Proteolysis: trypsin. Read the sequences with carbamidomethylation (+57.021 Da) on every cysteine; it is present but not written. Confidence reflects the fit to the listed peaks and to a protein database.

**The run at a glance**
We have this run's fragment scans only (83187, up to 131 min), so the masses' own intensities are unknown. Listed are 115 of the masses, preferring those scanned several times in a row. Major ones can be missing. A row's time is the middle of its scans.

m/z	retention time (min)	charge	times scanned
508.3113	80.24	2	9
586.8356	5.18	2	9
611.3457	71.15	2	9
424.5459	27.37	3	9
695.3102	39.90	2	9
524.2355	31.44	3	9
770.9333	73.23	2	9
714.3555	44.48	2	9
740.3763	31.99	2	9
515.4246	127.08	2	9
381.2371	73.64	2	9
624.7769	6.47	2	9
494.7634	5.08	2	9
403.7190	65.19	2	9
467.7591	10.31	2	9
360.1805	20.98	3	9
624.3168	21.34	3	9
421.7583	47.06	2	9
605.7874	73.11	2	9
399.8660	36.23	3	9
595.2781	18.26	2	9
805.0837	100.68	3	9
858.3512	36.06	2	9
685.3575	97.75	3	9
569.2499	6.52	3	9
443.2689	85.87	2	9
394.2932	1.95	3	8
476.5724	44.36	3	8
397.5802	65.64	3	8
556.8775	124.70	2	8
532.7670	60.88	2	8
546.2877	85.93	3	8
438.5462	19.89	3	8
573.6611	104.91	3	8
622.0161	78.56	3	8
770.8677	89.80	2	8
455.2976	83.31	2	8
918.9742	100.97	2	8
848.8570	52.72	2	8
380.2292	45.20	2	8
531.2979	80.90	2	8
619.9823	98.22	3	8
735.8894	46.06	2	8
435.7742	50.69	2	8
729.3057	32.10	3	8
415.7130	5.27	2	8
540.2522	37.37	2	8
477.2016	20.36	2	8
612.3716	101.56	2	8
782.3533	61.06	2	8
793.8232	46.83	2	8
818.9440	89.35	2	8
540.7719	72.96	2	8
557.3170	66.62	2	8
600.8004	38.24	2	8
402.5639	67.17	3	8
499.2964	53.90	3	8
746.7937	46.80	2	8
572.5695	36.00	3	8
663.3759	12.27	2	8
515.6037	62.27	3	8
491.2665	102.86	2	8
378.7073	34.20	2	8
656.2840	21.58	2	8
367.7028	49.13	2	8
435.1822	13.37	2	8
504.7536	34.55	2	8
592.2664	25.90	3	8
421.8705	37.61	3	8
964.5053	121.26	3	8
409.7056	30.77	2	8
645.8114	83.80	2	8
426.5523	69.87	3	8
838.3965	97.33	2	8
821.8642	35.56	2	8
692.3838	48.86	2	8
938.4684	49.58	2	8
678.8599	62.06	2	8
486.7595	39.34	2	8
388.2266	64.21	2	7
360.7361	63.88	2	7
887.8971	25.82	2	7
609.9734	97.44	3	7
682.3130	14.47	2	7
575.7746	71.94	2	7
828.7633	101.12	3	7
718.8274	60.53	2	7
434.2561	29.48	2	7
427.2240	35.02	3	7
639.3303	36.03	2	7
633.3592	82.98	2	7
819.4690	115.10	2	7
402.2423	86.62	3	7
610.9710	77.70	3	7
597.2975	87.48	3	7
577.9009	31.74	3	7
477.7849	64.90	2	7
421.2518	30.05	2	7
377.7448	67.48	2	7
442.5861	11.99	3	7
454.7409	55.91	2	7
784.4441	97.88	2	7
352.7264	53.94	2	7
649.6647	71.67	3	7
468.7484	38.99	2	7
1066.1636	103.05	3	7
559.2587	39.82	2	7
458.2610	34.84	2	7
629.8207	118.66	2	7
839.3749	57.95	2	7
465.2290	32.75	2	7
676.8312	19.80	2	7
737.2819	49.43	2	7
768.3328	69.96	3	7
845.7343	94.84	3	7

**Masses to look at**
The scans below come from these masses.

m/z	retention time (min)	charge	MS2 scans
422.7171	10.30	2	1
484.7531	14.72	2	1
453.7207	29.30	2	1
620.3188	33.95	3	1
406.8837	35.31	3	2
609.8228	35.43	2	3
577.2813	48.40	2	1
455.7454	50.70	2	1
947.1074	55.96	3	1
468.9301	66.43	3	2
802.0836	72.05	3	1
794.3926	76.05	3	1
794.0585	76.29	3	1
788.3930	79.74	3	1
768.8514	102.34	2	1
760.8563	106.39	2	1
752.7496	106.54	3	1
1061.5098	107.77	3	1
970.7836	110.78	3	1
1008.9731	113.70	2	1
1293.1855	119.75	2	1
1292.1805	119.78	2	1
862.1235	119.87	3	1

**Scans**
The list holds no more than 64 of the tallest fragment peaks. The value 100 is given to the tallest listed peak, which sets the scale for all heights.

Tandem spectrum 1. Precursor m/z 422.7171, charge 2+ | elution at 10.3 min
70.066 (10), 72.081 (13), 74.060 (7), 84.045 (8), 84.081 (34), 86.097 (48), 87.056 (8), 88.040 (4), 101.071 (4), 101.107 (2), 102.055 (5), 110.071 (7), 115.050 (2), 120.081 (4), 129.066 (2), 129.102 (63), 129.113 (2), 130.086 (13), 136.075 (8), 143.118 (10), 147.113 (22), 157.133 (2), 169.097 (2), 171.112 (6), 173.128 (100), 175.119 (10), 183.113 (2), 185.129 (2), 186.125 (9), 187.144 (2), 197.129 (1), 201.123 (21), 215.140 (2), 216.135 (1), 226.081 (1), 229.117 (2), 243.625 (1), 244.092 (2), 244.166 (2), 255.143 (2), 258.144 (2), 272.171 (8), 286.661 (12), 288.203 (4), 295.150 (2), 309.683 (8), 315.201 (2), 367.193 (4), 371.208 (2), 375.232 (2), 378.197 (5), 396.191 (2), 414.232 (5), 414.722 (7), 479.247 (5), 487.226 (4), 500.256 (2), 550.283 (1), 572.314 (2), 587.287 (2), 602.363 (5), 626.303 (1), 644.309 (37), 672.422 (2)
Fragment matches: [(175.119, "y1 +R"), (272.171, "y2 +P"), (500.256, "y4 +NN"), (587.287, "y5 +S"), (644.309, "y6 +G"), (201.123, "b2 +SL"), (258.144, "b3 +G"), (255.143, "y2-NH3"), (626.303, "y6-H2O"), (183.113, "b2-H2O"), (173.128, "a2"), (143.118, "int. LG-CO"), (171.112, "int. LG"), (70.066, "immonium P"), (86.097, "immonium L/I"), (87.056, "immonium N"), (129.113, "immonium R")]
Best hit: SLGSNNPR, probability 95%

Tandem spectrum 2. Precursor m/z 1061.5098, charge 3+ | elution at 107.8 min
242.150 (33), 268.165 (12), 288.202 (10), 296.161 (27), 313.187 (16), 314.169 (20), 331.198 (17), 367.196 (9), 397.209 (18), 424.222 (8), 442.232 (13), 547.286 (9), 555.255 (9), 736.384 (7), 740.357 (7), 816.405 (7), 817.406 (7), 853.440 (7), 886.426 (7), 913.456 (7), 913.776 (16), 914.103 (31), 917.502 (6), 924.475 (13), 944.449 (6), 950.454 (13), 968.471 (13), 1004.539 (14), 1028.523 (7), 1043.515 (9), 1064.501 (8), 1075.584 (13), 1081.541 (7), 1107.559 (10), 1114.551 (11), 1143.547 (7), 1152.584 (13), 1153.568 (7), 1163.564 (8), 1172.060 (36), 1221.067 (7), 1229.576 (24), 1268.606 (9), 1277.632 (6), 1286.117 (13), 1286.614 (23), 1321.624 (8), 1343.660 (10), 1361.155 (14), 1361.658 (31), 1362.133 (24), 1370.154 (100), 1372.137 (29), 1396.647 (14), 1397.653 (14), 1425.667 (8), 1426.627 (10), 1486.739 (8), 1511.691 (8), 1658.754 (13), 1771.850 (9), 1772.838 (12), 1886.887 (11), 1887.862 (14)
Fragment matches: [(367.196, "y3 +YGK"), (555.255, "y5 +GM"), (924.475, "y8 +RVN"), (1152.584, "y10 +ID"), (1396.647, "y12 +ED"), (1511.691, "y13 +D"), (1658.754, "y14 +F"), (1771.850, "y15 +I"), (886.426, "y15(2+)"), (1886.887, "y16 +D"), (1064.501, "y18(2+) +QI"), (1143.547, "y20(2+) +GT"), (1172.060, "y21(2+) +G"), (1229.576, "y22(2+) +D"), (1286.117, "y23(2+) +L"), (1321.624, "y24(2+) +A"), (1370.154, "y25(2+) +P"), (314.169, "b3 +EAL"), (442.232, "b4 +Q"), (1221.067, "y22-NH3(2+)"), (1361.155, "y25-H2O(2+)"), (1361.658, "y25-NH3(2+)"), (1425.667, "y26-NH3(2+)"), (296.161, "b3-H2O"), (424.222, "b4-H2O"), (1163.564, "b12-H2O"), (1277.632, "b13-NH3"), (242.150, "int. LQ"), (313.187, "int. ALQ"), (397.209, "int. PALD"), (1286.614, "y23(2+) 13C"), (1397.653, "y12 13C")]
Best hit: EALQPALDGGTQIDIFDEDIDRVNGMYGK as its M+2 isotope, probability 99%

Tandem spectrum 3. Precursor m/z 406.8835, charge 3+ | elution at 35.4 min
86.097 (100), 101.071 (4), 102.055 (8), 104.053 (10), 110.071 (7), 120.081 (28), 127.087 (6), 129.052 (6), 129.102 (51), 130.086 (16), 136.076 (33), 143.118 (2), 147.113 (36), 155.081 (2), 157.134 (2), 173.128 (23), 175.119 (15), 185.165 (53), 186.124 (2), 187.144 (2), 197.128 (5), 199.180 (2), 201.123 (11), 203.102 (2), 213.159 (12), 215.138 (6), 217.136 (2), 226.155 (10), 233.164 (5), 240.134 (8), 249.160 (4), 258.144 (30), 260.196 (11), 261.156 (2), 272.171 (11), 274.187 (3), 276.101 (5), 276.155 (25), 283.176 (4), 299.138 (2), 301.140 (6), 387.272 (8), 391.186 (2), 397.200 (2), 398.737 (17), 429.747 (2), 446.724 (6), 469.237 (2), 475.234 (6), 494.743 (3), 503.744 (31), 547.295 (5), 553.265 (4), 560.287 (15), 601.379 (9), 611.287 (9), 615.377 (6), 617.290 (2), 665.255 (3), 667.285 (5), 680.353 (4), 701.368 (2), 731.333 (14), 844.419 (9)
Fragment matches: [(147.113, "y1 +K"), (276.155, "y2 +E"), (391.186, "y3 +D"), (667.285, "y5 +EF"), (446.724, "y7(2+) +PK"), (475.234, "y8(2+) +G"), (503.744, "y9(2+) +G"), (560.287, "y10(2+) +L"), (213.159, "b2 +VL"), (129.102, "y1-H2O"), (130.086, "y1-NH3"), (258.144, "y2-H2O"), (494.743, "y9-H2O(2+)"), (185.165, "a2"), (127.087, "int. GP-CO"), (155.081, "int. GP"), (226.155, "int. PK"), (283.176, "int. GPK"), (617.290, "int. PKEFD"), (86.097, "immonium L/I"), (102.055, "immonium E"), (120.081, "immonium F")]
Best hit: VLGGPKEFDEK, probability 99%

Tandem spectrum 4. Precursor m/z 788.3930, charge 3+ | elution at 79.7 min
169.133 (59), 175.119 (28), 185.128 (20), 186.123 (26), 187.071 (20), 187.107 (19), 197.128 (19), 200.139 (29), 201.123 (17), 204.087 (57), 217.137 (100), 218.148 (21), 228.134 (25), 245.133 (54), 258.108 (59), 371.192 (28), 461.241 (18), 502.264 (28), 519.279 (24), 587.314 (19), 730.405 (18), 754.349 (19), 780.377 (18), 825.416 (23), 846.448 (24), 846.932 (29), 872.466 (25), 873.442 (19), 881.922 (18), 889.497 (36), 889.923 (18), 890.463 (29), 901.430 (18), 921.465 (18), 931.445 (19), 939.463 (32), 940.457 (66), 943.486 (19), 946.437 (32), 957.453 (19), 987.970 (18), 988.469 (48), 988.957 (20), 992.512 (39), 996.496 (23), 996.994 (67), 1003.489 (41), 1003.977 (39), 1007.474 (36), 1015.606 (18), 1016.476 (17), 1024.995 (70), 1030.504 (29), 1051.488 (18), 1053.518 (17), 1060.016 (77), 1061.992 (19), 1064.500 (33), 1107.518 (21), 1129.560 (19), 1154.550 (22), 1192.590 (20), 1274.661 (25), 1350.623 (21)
Fragment matches: [(218.148, "y2 +AK"), (519.279, "y5 +ATE"), (1274.661, "y13"), (881.922, "y17(2+)"), (946.437, "y18(2+) +E"), (1003.489, "y19(2+) +N"), (1060.016, "y20(2+) +L"), (245.133, "b2 +IM"), (200.139, "y2-H2O"), (201.123, "y2-NH3"), (1051.488, "y20-NH3(2+)"), (1064.500, "b20-H2O(2+)"), (217.137, "a2"), (371.192, "int. IQE")]
Best hit: IMLNETSYHGSGAIQEIATEAK, probability 85% or ADAVLTENEQVKGETFQPTER as its M+1 isotope, probability 5%

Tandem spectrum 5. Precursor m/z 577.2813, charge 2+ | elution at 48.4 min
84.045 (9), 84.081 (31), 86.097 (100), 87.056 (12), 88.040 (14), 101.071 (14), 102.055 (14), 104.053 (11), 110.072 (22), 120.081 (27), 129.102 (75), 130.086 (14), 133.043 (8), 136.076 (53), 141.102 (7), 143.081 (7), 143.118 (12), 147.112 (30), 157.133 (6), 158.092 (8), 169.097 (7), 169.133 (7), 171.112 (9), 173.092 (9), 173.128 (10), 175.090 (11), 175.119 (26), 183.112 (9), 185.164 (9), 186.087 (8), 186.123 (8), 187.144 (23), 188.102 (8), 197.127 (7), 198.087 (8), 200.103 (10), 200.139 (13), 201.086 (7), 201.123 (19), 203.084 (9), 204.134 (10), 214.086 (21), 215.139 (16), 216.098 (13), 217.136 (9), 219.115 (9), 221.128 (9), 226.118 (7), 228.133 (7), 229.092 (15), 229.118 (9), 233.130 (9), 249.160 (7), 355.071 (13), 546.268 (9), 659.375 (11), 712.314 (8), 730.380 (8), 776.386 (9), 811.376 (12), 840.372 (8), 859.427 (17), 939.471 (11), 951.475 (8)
Fragment matches: [(147.112, "y1 +K"), (204.134, "y2 +G"), (811.376, "y7"), (229.092, "b2 +NN"), (129.102, "y1-H2O"), (130.086, "y1-NH3"), (186.123, "y2-H2O"), (87.056, "a1"), (84.045, "immonium E-H2O"), (84.081, "immonium K-NH3"), (86.097, "immonium L/I"), (88.040, "immonium D"), (102.055, "immonium E"), (136.076, "immonium Y")]
Best hit: NNIDESYLGK as its M+1 isotope, probability 65%

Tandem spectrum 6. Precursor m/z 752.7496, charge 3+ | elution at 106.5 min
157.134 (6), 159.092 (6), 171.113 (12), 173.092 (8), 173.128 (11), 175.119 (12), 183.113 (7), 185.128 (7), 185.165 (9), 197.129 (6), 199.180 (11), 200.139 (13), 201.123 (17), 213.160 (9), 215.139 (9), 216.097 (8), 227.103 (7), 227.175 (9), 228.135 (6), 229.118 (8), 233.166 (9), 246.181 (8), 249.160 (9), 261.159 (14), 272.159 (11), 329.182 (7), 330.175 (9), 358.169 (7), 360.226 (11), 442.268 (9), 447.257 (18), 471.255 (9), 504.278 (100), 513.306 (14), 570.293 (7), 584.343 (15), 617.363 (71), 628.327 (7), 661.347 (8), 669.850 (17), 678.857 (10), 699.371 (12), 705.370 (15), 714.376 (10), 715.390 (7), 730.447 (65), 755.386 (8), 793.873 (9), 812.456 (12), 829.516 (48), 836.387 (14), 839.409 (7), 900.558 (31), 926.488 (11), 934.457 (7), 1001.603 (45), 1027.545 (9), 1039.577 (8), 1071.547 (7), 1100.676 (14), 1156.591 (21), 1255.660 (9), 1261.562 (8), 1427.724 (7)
Fragment matches: [(246.181, "y2 +VK"), (360.226, "y3 +N"), (447.257, "y4 +S"), (504.278, "y5 +G"), (617.363, "y6 +L"), (730.447, "y7 +L"), (829.516, "y8 +V"), (900.558, "y9 +A"), (1001.603, "y10 +T"), (1100.676, "y11 +V"), (200.139, "b2 +AK"), (329.182, "b3 +E"), (442.268, "b4 +L"), (513.306, "b5 +A"), (584.343, "b6 +A"), (699.371, "b7 +D"), (812.456, "b8 +L"), (926.488, "b9 +N"), (1027.545, "b10 +T"), (1156.591, "b11 +E"), (1255.660, "b12 +V"), (628.327, "b12(2+)"), (678.857, "b13(2+) +T"), (714.376, "b14(2+) +A"), (183.113, "b2-NH3"), (570.293, "b11-NH3(2+)"), (669.850, "b13-H2O(2+)"), (705.370, "b14-H2O(2+)"), (157.134, "int. LA-CO"), (171.113, "int. AV"), (173.092, "int. TA"), (173.128, "int. VT-CO"), (185.128, "int. LA"), (185.165, "int. VL-CO"), (199.180, "int. LL-CO"), (201.123, "int. VT"), (213.160, "int. VL"), (216.097, "int. NT"), (227.175, "int. LL"), (228.135, "int. LN"), (229.118, "int. DL"), (272.159, "int. VTA")]
Best hit: AKELAADLNTEVTAVLLGSNVK, probability 99%

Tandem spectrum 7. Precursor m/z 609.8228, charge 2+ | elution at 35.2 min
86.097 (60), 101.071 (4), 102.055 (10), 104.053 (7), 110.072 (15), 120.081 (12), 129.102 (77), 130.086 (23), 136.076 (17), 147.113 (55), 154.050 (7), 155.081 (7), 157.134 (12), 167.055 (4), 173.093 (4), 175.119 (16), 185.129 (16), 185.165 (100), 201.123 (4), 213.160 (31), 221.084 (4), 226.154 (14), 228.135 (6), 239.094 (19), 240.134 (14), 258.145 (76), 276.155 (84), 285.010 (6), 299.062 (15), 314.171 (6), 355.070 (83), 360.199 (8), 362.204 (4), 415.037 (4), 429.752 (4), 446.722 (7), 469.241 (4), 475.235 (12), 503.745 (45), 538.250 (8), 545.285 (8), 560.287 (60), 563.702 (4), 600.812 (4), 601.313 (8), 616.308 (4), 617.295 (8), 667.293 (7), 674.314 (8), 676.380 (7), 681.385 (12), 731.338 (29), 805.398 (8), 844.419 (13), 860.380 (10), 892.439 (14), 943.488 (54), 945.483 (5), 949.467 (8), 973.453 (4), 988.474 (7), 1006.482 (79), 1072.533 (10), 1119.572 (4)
Same neutral mass as scan 3, in a different charge state and at about the same time. Shared peaks include scan 3's b2, y1, y2, y5, y7(2+), y8(2+), y9(2+) and y10(2+).
Fragment matches: [(147.113, "y1 +K"), (276.155, "y2 +E"), (538.250, "y4 +FD"), (667.293, "y5 +E"), (892.439, "y7 +PK"), (446.722, "y7(2+)"), (949.467, "y8 +G"), (475.235, "y8(2+)"), (1006.482, "y9 +G"), (503.745, "y9(2+)"), (1119.572, "y10 +L"), (560.287, "y10(2+)"), (213.160, "b2 +VL"), (943.488, "b9"), (1072.533, "b10 +E"), (129.102, "y1-H2O"), (130.086, "y1-NH3"), (258.145, "y2-H2O"), (988.474, "y9-H2O"), (185.165, "a2"), (600.812, "precursor-H2O(2+)"), (601.313, "precursor-NH3(2+)"), (155.081, "int. GP"), (226.154, "int. PK"), (228.135, "int. LGG"), (617.295, "int. PKEFD"), (86.097, "immonium L/I"), (102.055, "immonium E"), (120.081, "immonium F")]
Best hit: VLGGPKEFDEK, probability 99%

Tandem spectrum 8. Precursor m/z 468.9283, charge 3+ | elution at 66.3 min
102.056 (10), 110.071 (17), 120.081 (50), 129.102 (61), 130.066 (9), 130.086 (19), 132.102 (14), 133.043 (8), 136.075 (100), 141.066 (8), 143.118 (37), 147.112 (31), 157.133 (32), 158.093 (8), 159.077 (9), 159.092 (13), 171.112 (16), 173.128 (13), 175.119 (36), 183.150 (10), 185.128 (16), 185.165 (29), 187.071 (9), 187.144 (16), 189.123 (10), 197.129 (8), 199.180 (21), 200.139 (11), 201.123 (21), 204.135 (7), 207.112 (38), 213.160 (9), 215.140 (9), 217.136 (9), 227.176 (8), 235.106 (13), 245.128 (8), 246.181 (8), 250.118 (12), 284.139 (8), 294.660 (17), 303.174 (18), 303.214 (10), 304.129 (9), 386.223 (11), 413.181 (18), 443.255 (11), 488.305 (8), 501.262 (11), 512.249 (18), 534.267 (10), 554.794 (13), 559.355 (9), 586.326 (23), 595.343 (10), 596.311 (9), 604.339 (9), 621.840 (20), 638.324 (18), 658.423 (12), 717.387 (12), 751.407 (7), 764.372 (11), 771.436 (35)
Fragment matches: no ion series assigned
Best hit: no confident match

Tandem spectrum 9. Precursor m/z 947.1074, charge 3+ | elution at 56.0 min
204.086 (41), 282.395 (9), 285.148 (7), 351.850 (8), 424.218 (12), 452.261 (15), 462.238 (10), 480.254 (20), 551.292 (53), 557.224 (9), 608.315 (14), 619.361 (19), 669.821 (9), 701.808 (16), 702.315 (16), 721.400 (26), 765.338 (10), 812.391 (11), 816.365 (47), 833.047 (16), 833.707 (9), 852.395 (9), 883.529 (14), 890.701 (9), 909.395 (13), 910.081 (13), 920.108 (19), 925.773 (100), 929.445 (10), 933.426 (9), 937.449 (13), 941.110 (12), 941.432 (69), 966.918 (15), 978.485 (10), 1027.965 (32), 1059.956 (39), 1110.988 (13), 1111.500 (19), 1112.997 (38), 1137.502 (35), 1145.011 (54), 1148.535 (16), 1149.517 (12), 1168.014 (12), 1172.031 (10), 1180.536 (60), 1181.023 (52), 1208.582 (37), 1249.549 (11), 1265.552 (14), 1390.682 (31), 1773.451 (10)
Fragment matches: [(619.361, "y5"), (1137.502, "y9"), (1265.552, "y10 +Q"), (701.808, "y11(2+) +H"), (816.365, "y14(2+) +GAT"), (966.918, "y17(2+) +GED"), (1059.956, "y19(2+) +SV"), (1145.011, "y21(2+) +GI"), (1180.536, "y22(2+) +A"), (480.254, "b5"), (551.292, "b6 +A"), (608.315, "b7 +G"), (721.400, "b8 +I"), (1208.582, "b13"), (1110.988, "b22(2+)"), (1027.965, "y19-CH4SO(2+)"), (1148.535, "y22-CH4SO(2+)"), (1172.031, "y22-NH3(2+)"), (462.238, "b5-H2O"), (452.261, "a5"), (925.773, "precursor-CH4SO(3+)"), (941.110, "precursor-H2O(3+)"), (941.432, "precursor-NH3(3+)"), (702.315, "y11(2+) 13C")]
Best hit: IGATHAGISVGEDGATHQCNEDIALM[+15.9949]R, probability 90%

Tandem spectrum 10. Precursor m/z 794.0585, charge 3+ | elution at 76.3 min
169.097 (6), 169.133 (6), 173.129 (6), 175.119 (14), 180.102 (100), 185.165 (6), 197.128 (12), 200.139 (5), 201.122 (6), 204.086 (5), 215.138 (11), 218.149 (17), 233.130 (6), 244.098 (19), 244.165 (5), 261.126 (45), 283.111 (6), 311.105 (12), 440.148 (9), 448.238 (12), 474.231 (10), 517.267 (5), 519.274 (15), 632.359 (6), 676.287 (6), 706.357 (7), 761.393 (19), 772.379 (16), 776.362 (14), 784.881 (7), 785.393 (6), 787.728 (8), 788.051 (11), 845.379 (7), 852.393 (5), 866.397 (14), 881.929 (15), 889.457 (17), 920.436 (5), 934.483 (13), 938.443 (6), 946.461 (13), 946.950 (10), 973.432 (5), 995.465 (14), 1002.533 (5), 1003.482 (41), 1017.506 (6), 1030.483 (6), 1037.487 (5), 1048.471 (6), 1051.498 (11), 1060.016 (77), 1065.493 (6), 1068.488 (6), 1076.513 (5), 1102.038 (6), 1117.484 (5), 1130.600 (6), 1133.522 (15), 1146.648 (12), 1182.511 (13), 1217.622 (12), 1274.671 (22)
Fragment matches: [(218.149, "y2 +AK"), (448.238, "y4 +TE"), (519.274, "y5 +A"), (632.359, "y6 +I"), (761.393, "y7 +E"), (889.457, "y8 +Q"), (1002.533, "y9 +I"), (1130.600, "y11 +GA"), (1217.622, "y12 +S"), (1274.671, "y13 +G"), (706.357, "y14(2+) +H"), (881.929, "y17(2+) +TSY"), (946.461, "y18(2+) +E"), (1003.482, "y19(2+) +N"), (1060.016, "y20(2+) +L"), (1133.522, "y21(2+) +M[+15.9949]"), (261.126, "b2 +IM[+15.9949]"), (200.139, "y2-H2O"), (201.122, "y2-NH3"), (1051.498, "y20-NH3(2+)"), (197.128, "b2-CH4SO"), (233.130, "a2"), (787.728, "precursor-H2O(3+)"), (788.051, "precursor-NH3(3+)")]
Best hit: IM[+15.9949]LNETSYHGSGAIQEIATEAK as its M+1 isotope, probability 99%

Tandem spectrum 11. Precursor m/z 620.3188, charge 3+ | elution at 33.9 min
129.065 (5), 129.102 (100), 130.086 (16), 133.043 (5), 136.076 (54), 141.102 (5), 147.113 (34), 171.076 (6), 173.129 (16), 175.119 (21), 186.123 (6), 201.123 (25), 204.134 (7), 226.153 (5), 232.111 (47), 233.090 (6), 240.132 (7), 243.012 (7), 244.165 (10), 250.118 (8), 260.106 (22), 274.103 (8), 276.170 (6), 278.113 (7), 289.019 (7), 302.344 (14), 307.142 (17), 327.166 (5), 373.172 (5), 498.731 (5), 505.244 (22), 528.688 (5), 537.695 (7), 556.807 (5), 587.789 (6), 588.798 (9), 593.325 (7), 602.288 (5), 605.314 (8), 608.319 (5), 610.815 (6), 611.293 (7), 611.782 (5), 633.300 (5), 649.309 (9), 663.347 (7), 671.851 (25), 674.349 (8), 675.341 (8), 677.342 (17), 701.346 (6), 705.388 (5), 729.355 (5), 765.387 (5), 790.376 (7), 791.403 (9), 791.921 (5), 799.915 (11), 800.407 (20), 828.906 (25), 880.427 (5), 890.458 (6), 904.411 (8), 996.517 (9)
Fragment matches: [(147.113, "y1 +K"), (307.142, "y2 +C"), (505.244, "y4 +PT"), (675.341, "y6 +AV"), (790.376, "y7 +D"), (605.314, "y11(2+)"), (799.915, "y14(2+) +FKN"), (260.106, "b2 +CV"), (649.309, "b5 +FKN"), (677.342, "b12(2+)"), (129.102, "y1-H2O"), (130.086, "y1-NH3"), (791.403, "y14-NH3(2+)"), (133.043, "a1"), (232.111, "a2")]
Best hit: CVFKNPPPKDAVPTCK as its M+1 isotope, probability 90%

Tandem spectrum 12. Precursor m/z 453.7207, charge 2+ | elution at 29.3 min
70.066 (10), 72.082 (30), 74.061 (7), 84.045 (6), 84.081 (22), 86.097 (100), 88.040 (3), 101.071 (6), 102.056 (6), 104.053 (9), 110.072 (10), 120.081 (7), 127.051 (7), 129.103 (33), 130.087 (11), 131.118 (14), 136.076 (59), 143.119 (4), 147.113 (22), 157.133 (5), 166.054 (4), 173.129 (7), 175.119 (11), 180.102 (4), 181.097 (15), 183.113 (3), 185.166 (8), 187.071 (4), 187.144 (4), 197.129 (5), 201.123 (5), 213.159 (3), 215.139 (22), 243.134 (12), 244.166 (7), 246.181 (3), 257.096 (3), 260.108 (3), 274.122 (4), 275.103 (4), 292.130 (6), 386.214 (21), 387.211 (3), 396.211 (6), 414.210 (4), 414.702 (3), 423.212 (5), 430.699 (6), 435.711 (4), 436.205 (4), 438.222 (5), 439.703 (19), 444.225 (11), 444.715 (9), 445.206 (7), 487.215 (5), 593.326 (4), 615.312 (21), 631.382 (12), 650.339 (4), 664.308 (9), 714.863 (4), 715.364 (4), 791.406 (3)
Fragment matches: no ion series assigned
Best hit: none found

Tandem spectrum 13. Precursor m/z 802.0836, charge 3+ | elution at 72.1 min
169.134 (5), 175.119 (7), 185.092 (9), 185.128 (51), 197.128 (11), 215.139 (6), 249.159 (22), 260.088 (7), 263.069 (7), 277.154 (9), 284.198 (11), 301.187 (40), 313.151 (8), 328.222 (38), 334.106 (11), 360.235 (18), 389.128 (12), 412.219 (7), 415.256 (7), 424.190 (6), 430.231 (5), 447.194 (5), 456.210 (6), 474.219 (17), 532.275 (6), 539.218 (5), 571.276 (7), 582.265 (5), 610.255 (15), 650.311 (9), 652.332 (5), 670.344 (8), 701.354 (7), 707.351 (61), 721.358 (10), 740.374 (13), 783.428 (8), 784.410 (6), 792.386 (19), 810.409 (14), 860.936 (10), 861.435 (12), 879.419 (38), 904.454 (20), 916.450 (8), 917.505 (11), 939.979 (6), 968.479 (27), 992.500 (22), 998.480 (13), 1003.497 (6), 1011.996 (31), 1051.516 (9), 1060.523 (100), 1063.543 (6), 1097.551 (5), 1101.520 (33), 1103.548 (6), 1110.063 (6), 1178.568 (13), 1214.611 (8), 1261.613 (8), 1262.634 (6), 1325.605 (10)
Fragment matches: [(175.119, "y1 +R"), (360.235, "y3 +KG"), (810.409, "y15(2+)"), (860.936, "y16(2+) +T"), (904.454, "y17(2+) +S"), (939.979, "y18(2+) +A"), (968.479, "y19(2+) +G"), (1011.996, "y20(2+) +S"), (1060.523, "y21(2+) +P"), (707.351, "y21(3+)"), (1110.063, "y22(2+) +V"), (740.374, "y22(3+)"), (185.128, "b2 +AI"), (284.198, "b3 +V"), (1051.516, "y21-H2O(2+)"), (313.151, "int. PSGA"), (861.435, "y16(2+) 13C")]
Best hit: AIVPSGASTGAFEAVELRDGDKGR as its M+1 isotope, probability 90%

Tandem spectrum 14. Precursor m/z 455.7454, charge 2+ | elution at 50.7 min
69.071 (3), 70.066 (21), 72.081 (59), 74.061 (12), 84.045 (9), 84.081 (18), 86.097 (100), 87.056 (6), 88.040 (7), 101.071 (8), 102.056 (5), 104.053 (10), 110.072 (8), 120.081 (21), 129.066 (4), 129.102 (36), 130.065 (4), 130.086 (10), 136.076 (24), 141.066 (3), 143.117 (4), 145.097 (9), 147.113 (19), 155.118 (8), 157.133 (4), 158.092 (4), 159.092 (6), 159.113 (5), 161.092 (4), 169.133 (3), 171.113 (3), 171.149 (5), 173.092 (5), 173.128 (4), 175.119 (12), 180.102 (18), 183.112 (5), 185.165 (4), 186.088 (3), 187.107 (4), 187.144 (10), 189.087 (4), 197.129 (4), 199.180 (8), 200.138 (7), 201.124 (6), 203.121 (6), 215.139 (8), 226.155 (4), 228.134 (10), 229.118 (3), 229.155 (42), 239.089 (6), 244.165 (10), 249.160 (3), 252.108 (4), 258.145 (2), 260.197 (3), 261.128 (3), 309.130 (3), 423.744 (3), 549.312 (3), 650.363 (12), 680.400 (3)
Fragment matches: no ion series assigned
Best hit: none found

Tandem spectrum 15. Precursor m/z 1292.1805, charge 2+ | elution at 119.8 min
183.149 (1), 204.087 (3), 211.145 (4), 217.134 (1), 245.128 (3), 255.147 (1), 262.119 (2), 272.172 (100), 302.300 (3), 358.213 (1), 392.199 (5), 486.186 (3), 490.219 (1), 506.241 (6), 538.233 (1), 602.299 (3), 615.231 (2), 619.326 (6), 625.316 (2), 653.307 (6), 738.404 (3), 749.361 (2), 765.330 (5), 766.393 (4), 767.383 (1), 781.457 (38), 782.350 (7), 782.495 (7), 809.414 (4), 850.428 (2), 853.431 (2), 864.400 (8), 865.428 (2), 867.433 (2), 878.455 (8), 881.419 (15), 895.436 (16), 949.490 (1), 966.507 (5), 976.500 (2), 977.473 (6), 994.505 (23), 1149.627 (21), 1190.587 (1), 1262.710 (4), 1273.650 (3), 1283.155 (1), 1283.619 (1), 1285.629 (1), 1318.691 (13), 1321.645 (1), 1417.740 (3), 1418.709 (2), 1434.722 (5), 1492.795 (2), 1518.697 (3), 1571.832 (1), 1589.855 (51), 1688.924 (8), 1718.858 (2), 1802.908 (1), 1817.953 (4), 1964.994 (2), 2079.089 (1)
Fragment matches: [(272.172, "y2 +PR"), (781.457, "y7"), (1149.627, "y11"), (1262.710, "y12 +L"), (1492.795, "y14 +TE"), (1589.855, "y15 +P"), (1688.924, "y16 +V"), (1817.953, "y17 +E"), (2079.089, "y19 +NF"), (211.145, "b2 +IP"), (358.213, "b3 +F"), (619.326, "b5 +FN"), (766.393, "b6 +F"), (895.436, "b7 +E"), (994.505, "b8 +V"), (1321.645, "b11 +PTE"), (1434.722, "b12 +L"), (1802.908, "b16"), (255.147, "y2-NH3"), (1571.832, "y15-H2O"), (602.299, "b5-NH3"), (749.361, "b6-NH3"), (976.500, "b8-H2O"), (977.473, "b8-NH3"), (183.149, "a2"), (966.507, "a8"), (217.134, "int. PF-CO"), (245.128, "int. PF"), (262.119, "int. FN"), (392.199, "int. PFF"), (506.241, "int. PFFN"), (538.233, "int. FNFE"), (653.307, "int. PFFNF"), (782.350, "int. PFFNFE")]
Best hit: IPFFNFEVPTELPGVDPAILDPR, probability 99%

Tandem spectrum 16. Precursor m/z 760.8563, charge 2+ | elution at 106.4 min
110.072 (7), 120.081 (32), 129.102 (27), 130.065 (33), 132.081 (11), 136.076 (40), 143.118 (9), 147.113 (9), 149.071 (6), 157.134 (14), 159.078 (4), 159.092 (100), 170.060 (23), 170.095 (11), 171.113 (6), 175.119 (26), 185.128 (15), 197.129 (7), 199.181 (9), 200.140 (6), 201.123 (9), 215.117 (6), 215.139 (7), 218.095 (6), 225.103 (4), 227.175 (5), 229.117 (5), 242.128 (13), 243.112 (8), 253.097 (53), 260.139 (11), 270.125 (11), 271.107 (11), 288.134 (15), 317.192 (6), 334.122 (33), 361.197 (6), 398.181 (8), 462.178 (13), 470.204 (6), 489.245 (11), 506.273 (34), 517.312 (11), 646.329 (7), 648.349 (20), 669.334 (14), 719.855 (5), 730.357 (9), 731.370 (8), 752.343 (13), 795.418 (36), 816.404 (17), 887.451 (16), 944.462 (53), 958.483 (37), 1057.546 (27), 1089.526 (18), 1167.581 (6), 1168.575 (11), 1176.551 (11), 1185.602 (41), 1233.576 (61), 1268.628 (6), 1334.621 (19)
Fragment matches: [(175.119, "y1 +R"), (317.192, "y3 +AA"), (517.312, "y5 +SL"), (648.349, "y6 +M"), (795.418, "y7 +F"), (958.483, "y8 +Y"), (1089.526, "y9 +M"), (1176.551, "y10 +S"), (1233.576, "y11 +G"), (1334.621, "y12 +T"), (288.134, "b2 +WT"), (270.125, "b2-H2O"), (260.139, "a2"), (752.343, "precursor-NH3(2+)"), (157.134, "int. LA-CO"), (159.078, "int. TG"), (185.128, "int. LA"), (201.123, "int. SL"), (120.081, "immonium F"), (136.076, "immonium Y"), (159.092, "immonium W")]
Best hit: WTGSMYFMSLAAR, probability 99%
Likely co-fragmented peptide: WM[+15.9949]QLGAFYPFSR [z=2] - b2 334.122, b3 462.178, y4 506.273, y5 669.334, y6 816.404, y8 944.462, y9 1057.546, y10 1185.602

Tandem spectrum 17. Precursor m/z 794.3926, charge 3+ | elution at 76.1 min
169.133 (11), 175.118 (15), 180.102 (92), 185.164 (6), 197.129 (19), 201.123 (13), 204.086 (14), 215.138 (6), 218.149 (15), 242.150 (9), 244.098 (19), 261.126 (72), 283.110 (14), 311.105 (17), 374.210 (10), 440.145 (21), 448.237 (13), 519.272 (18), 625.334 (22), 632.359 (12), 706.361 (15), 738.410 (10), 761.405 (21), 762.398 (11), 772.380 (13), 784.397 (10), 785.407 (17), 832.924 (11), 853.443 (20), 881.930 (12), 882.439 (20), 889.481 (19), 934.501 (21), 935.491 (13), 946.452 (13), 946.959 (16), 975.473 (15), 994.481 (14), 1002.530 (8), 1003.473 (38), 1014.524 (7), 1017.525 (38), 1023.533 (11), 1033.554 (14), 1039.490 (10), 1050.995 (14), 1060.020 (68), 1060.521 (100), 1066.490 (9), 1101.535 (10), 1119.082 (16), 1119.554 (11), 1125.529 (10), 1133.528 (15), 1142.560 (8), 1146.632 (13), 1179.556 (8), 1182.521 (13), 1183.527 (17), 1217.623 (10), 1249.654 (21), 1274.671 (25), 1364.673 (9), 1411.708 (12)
Fragment matches: [(218.149, "y2 +AK"), (448.237, "y4 +TE"), (519.272, "y5 +A"), (632.359, "y6 +I"), (761.405, "y7 +E"), (1002.530, "y9 +IQ"), (1217.623, "y12 +SGA"), (1274.671, "y13 +G"), (1411.708, "y14 +H"), (706.361, "y14(2+)"), (881.930, "y17(2+) +TSY"), (946.452, "y18(2+) +E"), (1003.473, "y19(2+) +N"), (1060.020, "y20(2+) +L"), (1133.528, "y21(2+) +M[+15.9949]"), (261.126, "b2 +IM[+15.9949]"), (374.210, "b3 +L"), (201.123, "y2-NH3"), (994.481, "y19-H2O(2+)"), (1050.995, "y20-H2O(2+)"), (1101.535, "y21-CH4SO(2+)"), (197.129, "b2-CH4SO"), (242.150, "int. GAI"), (946.959, "y18(2+) 13C"), (1060.521, "y20(2+) 13C")]
Best hit: IM[+15.9949]LNETSYHGSGAIQEIATEAK as its M+2 isotope, probability 99%

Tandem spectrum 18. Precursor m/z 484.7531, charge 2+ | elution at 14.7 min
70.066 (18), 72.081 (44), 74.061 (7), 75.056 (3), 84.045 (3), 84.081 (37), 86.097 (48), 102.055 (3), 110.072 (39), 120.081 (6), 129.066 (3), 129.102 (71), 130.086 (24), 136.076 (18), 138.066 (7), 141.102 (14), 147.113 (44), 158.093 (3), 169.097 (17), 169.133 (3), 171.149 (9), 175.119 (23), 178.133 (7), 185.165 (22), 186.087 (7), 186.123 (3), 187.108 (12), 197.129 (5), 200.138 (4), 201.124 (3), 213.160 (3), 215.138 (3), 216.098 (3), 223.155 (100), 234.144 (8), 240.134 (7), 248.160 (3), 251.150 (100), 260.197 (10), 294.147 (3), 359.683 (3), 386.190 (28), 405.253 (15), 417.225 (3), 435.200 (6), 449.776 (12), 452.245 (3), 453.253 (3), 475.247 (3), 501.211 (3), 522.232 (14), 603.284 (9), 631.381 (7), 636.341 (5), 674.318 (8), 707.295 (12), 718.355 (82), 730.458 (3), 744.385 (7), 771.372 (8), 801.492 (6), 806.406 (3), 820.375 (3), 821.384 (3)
Fragment matches: [(147.113, "y1 +K"), (435.200, "y4 +GCA"), (522.232, "y5 +S"), (718.355, "y7 +PV"), (359.683, "y7(2+)"), (251.150, "b2 +HL"), (129.102, "y1-H2O"), (130.086, "y1-NH3"), (200.138, "y2-H2O"), (201.124, "y2-NH3"), (603.284, "y6-H2O"), (223.155, "a2"), (169.097, "int. VS-H2O"), (169.133, "int. PV-CO"), (187.108, "int. VS"), (197.129, "int. PV"), (501.211, "int. PVSGC"), (70.066, "immonium P"), (72.081, "immonium V"), (84.081, "immonium K-NH3"), (86.097, "immonium L/I"), (110.072, "immonium H")]
Best hit: HLPVSGCAK, probability 55%

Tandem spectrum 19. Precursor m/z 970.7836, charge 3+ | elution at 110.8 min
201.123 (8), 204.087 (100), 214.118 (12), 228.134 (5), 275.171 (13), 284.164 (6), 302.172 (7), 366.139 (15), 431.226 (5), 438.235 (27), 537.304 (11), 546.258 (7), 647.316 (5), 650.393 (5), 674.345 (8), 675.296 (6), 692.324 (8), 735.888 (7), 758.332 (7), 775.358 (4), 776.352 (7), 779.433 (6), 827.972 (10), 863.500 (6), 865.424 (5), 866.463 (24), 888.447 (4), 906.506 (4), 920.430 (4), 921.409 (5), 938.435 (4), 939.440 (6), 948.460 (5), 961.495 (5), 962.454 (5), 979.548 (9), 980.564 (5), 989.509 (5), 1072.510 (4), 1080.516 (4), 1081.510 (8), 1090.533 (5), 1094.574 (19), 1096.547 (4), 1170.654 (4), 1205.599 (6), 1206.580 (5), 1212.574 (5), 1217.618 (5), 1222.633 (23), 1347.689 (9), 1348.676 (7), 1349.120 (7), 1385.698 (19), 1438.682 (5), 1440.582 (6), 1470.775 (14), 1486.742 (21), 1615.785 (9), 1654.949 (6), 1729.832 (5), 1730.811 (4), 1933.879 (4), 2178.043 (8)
Fragment matches: no ion series assigned
Best hit: unknown

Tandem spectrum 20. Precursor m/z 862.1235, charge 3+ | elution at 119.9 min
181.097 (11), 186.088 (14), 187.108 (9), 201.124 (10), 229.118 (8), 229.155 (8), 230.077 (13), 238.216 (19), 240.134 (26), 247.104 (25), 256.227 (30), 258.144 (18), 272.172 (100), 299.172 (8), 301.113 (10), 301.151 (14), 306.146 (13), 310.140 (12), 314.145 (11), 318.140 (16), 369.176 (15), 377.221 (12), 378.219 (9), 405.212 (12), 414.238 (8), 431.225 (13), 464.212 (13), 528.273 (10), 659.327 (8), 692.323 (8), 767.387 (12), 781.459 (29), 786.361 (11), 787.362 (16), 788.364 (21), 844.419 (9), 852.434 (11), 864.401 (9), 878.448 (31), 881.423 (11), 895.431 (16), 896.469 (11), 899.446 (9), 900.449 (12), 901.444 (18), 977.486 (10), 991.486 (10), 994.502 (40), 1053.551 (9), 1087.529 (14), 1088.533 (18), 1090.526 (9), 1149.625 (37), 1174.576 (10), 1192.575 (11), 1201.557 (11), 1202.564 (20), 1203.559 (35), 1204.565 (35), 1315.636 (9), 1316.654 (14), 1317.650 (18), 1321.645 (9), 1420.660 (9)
Fragment matches: [(272.172, "y2 +PR"), (781.459, "y7"), (1149.625, "y11"), (895.431, "b7"), (994.502, "b8 +V"), (1321.645, "b11 +PTE"), (369.176, "int. PGVD")]
Best hit: IPFFNFEVPTELPGVDPAILDPR as its M+1 isotope, probability 90%

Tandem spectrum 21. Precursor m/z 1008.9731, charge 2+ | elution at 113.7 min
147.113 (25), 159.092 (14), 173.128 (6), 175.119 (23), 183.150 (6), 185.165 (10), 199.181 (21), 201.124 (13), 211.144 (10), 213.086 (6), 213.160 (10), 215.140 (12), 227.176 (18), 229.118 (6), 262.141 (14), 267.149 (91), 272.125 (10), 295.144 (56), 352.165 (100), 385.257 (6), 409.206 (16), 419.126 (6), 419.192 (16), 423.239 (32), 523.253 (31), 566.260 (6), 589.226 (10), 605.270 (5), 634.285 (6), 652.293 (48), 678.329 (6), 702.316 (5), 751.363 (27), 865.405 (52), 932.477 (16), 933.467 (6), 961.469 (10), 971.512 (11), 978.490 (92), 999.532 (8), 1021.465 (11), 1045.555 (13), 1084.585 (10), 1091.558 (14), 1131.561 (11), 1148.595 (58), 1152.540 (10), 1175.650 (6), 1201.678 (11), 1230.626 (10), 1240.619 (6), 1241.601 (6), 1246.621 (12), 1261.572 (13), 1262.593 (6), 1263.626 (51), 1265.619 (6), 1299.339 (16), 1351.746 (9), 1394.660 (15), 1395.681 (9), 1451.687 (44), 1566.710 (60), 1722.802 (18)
Fragment matches: [(147.113, "y1 +K"), (262.141, "y2 +D"), (409.206, "y3 +F"), (523.253, "y4 +N"), (652.293, "y5 +E"), (751.363, "y6 +V"), (865.405, "y7 +N"), (978.490, "y8 +L"), (1148.595, "y10 +GI"), (1263.626, "y11 +D"), (1394.660, "y12 +M"), (1451.687, "y13 +G"), (1566.710, "y14 +D"), (1722.802, "y16 +GV"), (295.144, "b2 +FF"), (352.165, "b3 +G"), (566.260, "b5 +VD"), (1152.540, "b11"), (634.285, "y5-H2O"), (961.469, "y8-NH3"), (1131.561, "y10-NH3"), (605.270, "b6-H2O"), (267.149, "a2"), (199.181, "int. IL-CO"), (201.124, "int. VE-CO"), (227.176, "int. IL"), (229.118, "int. VE"), (272.125, "int. GVD"), (419.126, "int. DGMD"), (419.192, "int. FGVD")]
Best hit: FFGVDGMDGILNVENFDK, probability 99%

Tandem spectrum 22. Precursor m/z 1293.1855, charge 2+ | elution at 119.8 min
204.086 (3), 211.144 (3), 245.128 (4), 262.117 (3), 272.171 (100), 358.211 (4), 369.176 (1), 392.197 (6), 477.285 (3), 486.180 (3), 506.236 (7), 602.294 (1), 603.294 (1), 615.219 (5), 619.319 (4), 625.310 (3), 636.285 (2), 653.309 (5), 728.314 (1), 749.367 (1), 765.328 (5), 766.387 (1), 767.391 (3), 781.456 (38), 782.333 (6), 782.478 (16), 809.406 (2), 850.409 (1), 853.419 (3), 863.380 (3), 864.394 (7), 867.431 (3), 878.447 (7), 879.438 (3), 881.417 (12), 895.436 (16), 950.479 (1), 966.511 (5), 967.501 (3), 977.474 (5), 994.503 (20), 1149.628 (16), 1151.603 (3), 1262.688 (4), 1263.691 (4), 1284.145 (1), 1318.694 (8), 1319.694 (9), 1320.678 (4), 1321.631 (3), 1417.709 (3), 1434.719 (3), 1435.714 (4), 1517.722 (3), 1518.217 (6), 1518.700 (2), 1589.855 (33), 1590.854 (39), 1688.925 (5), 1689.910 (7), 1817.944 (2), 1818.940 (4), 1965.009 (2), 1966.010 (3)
Fragment matches: [(272.171, "y2 +PR"), (781.456, "y7"), (1149.628, "y11"), (1262.688, "y12 +L"), (1589.855, "y15 +PTE"), (1688.925, "y16 +V"), (1817.944, "y17 +E"), (1965.009, "y18 +F"), (211.144, "b2 +IP"), (358.211, "b3 +F"), (619.319, "b5 +FN"), (766.387, "b6 +F"), (895.436, "b7 +E"), (994.503, "b8 +V"), (1321.631, "b11 +PTE"), (1434.719, "b12 +L"), (602.294, "b5-NH3"), (749.367, "b6-NH3"), (977.474, "b8-NH3"), (1417.709, "b12-NH3"), (867.431, "a7"), (966.511, "a8"), (245.128, "int. PF"), (262.117, "int. FN"), (369.176, "int. PGVD"), (392.197, "int. PFF"), (506.236, "int. PFFN"), (653.309, "int. PFFNF"), (603.294, "b5-NH3 13C"), (767.391, "b6 13C"), (1263.691, "y12 13C"), (1435.714, "b12 13C"), (1590.854, "y15 13C"), (1818.940, "y17 13C"), (1966.010, "y18 13C")]
Best hit: IPFFNFEVPTELPGVDPAILDPR as its M+2 isotope, probability 90%

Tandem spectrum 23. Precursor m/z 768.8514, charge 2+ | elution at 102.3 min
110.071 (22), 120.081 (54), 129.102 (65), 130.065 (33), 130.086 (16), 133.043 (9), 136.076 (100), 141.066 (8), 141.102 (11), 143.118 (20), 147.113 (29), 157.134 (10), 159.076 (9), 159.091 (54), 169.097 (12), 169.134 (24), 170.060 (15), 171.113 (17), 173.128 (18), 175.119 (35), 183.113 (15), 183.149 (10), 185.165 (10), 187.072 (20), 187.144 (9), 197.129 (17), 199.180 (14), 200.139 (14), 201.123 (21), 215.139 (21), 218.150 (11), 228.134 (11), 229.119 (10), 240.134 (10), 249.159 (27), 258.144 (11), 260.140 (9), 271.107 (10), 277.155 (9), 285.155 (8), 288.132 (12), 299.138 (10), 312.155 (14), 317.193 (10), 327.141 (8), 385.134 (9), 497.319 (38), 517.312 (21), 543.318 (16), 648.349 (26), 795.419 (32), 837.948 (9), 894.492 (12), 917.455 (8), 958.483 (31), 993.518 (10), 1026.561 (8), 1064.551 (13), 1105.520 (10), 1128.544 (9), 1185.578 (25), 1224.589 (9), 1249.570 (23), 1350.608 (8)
Against scan 16, the neutral mass is about 15.99 Da heavier. Shared peaks include scan 16's b2, y1, y3, y5, y6, y7 and y8. Shifted by that mass: that scan's y9 to 1105.520, y11 to 1249.570, y12 to 1350.608.
Fragment matches: [(175.119, "y1 +R"), (317.193, "y3 +AA"), (517.312, "y5 +SL"), (648.349, "y6 +M"), (795.419, "y7 +F"), (958.483, "y8 +Y"), (1105.520, "y9 +M[+15.9949]"), (1249.570, "y11 +GS"), (1350.608, "y12 +T"), (288.132, "b2 +WT"), (1128.544, "y10-CH4SO"), (1185.578, "y11-CH4SO"), (327.141, "b3-H2O"), (260.140, "a2"), (120.081, "immonium F"), (136.076, "immonium Y"), (159.091, "immonium W")]
Best hit: WTGSM[+15.9949]YFMSLAAR, probability 99%

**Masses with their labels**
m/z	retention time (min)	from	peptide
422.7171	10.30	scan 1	SLGSNNPR
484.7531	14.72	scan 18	HLPVSGCAK (uncertain)
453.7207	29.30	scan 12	unknown
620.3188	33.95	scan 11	CVFKNPPPKDAVPTCK as its M+1 isotope
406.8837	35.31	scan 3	VLGGPKEFDEK
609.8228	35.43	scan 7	VLGGPKEFDEK
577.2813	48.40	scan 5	NNIDESYLGK as its M+1 isotope (uncertain)
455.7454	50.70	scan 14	unknown
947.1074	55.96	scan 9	IGATHAGISVGEDGATHQCNEDIALM[+15.9949]R
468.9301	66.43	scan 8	unknown
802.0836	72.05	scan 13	AIVPSGASTGAFEAVELRDGDKGR as its M+1 isotope
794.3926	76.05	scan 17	IM[+15.9949]LNETSYHGSGAIQEIATEAK as its M+2 isotope
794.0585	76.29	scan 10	IM[+15.9949]LNETSYHGSGAIQEIATEAK as its M+1 isotope
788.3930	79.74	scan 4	IMLNETSYHGSGAIQEIATEAK
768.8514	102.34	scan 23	WTGSM[+15.9949]YFMSLAAR
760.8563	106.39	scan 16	WTGSMYFMSLAAR
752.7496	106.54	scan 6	AKELAADLNTEVTAVLLGSNVK
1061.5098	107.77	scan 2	EALQPALDGGTQIDIFDEDIDRVNGMYGK as its M+2 isotope
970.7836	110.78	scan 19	unknown
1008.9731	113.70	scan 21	FFGVDGMDGILNVENFDK
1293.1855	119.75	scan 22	IPFFNFEVPTELPGVDPAILDPR as its M+2 isotope
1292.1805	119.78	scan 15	IPFFNFEVPTELPGVDPAILDPR
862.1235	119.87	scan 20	IPFFNFEVPTELPGVDPAILDPR as its M+1 isotope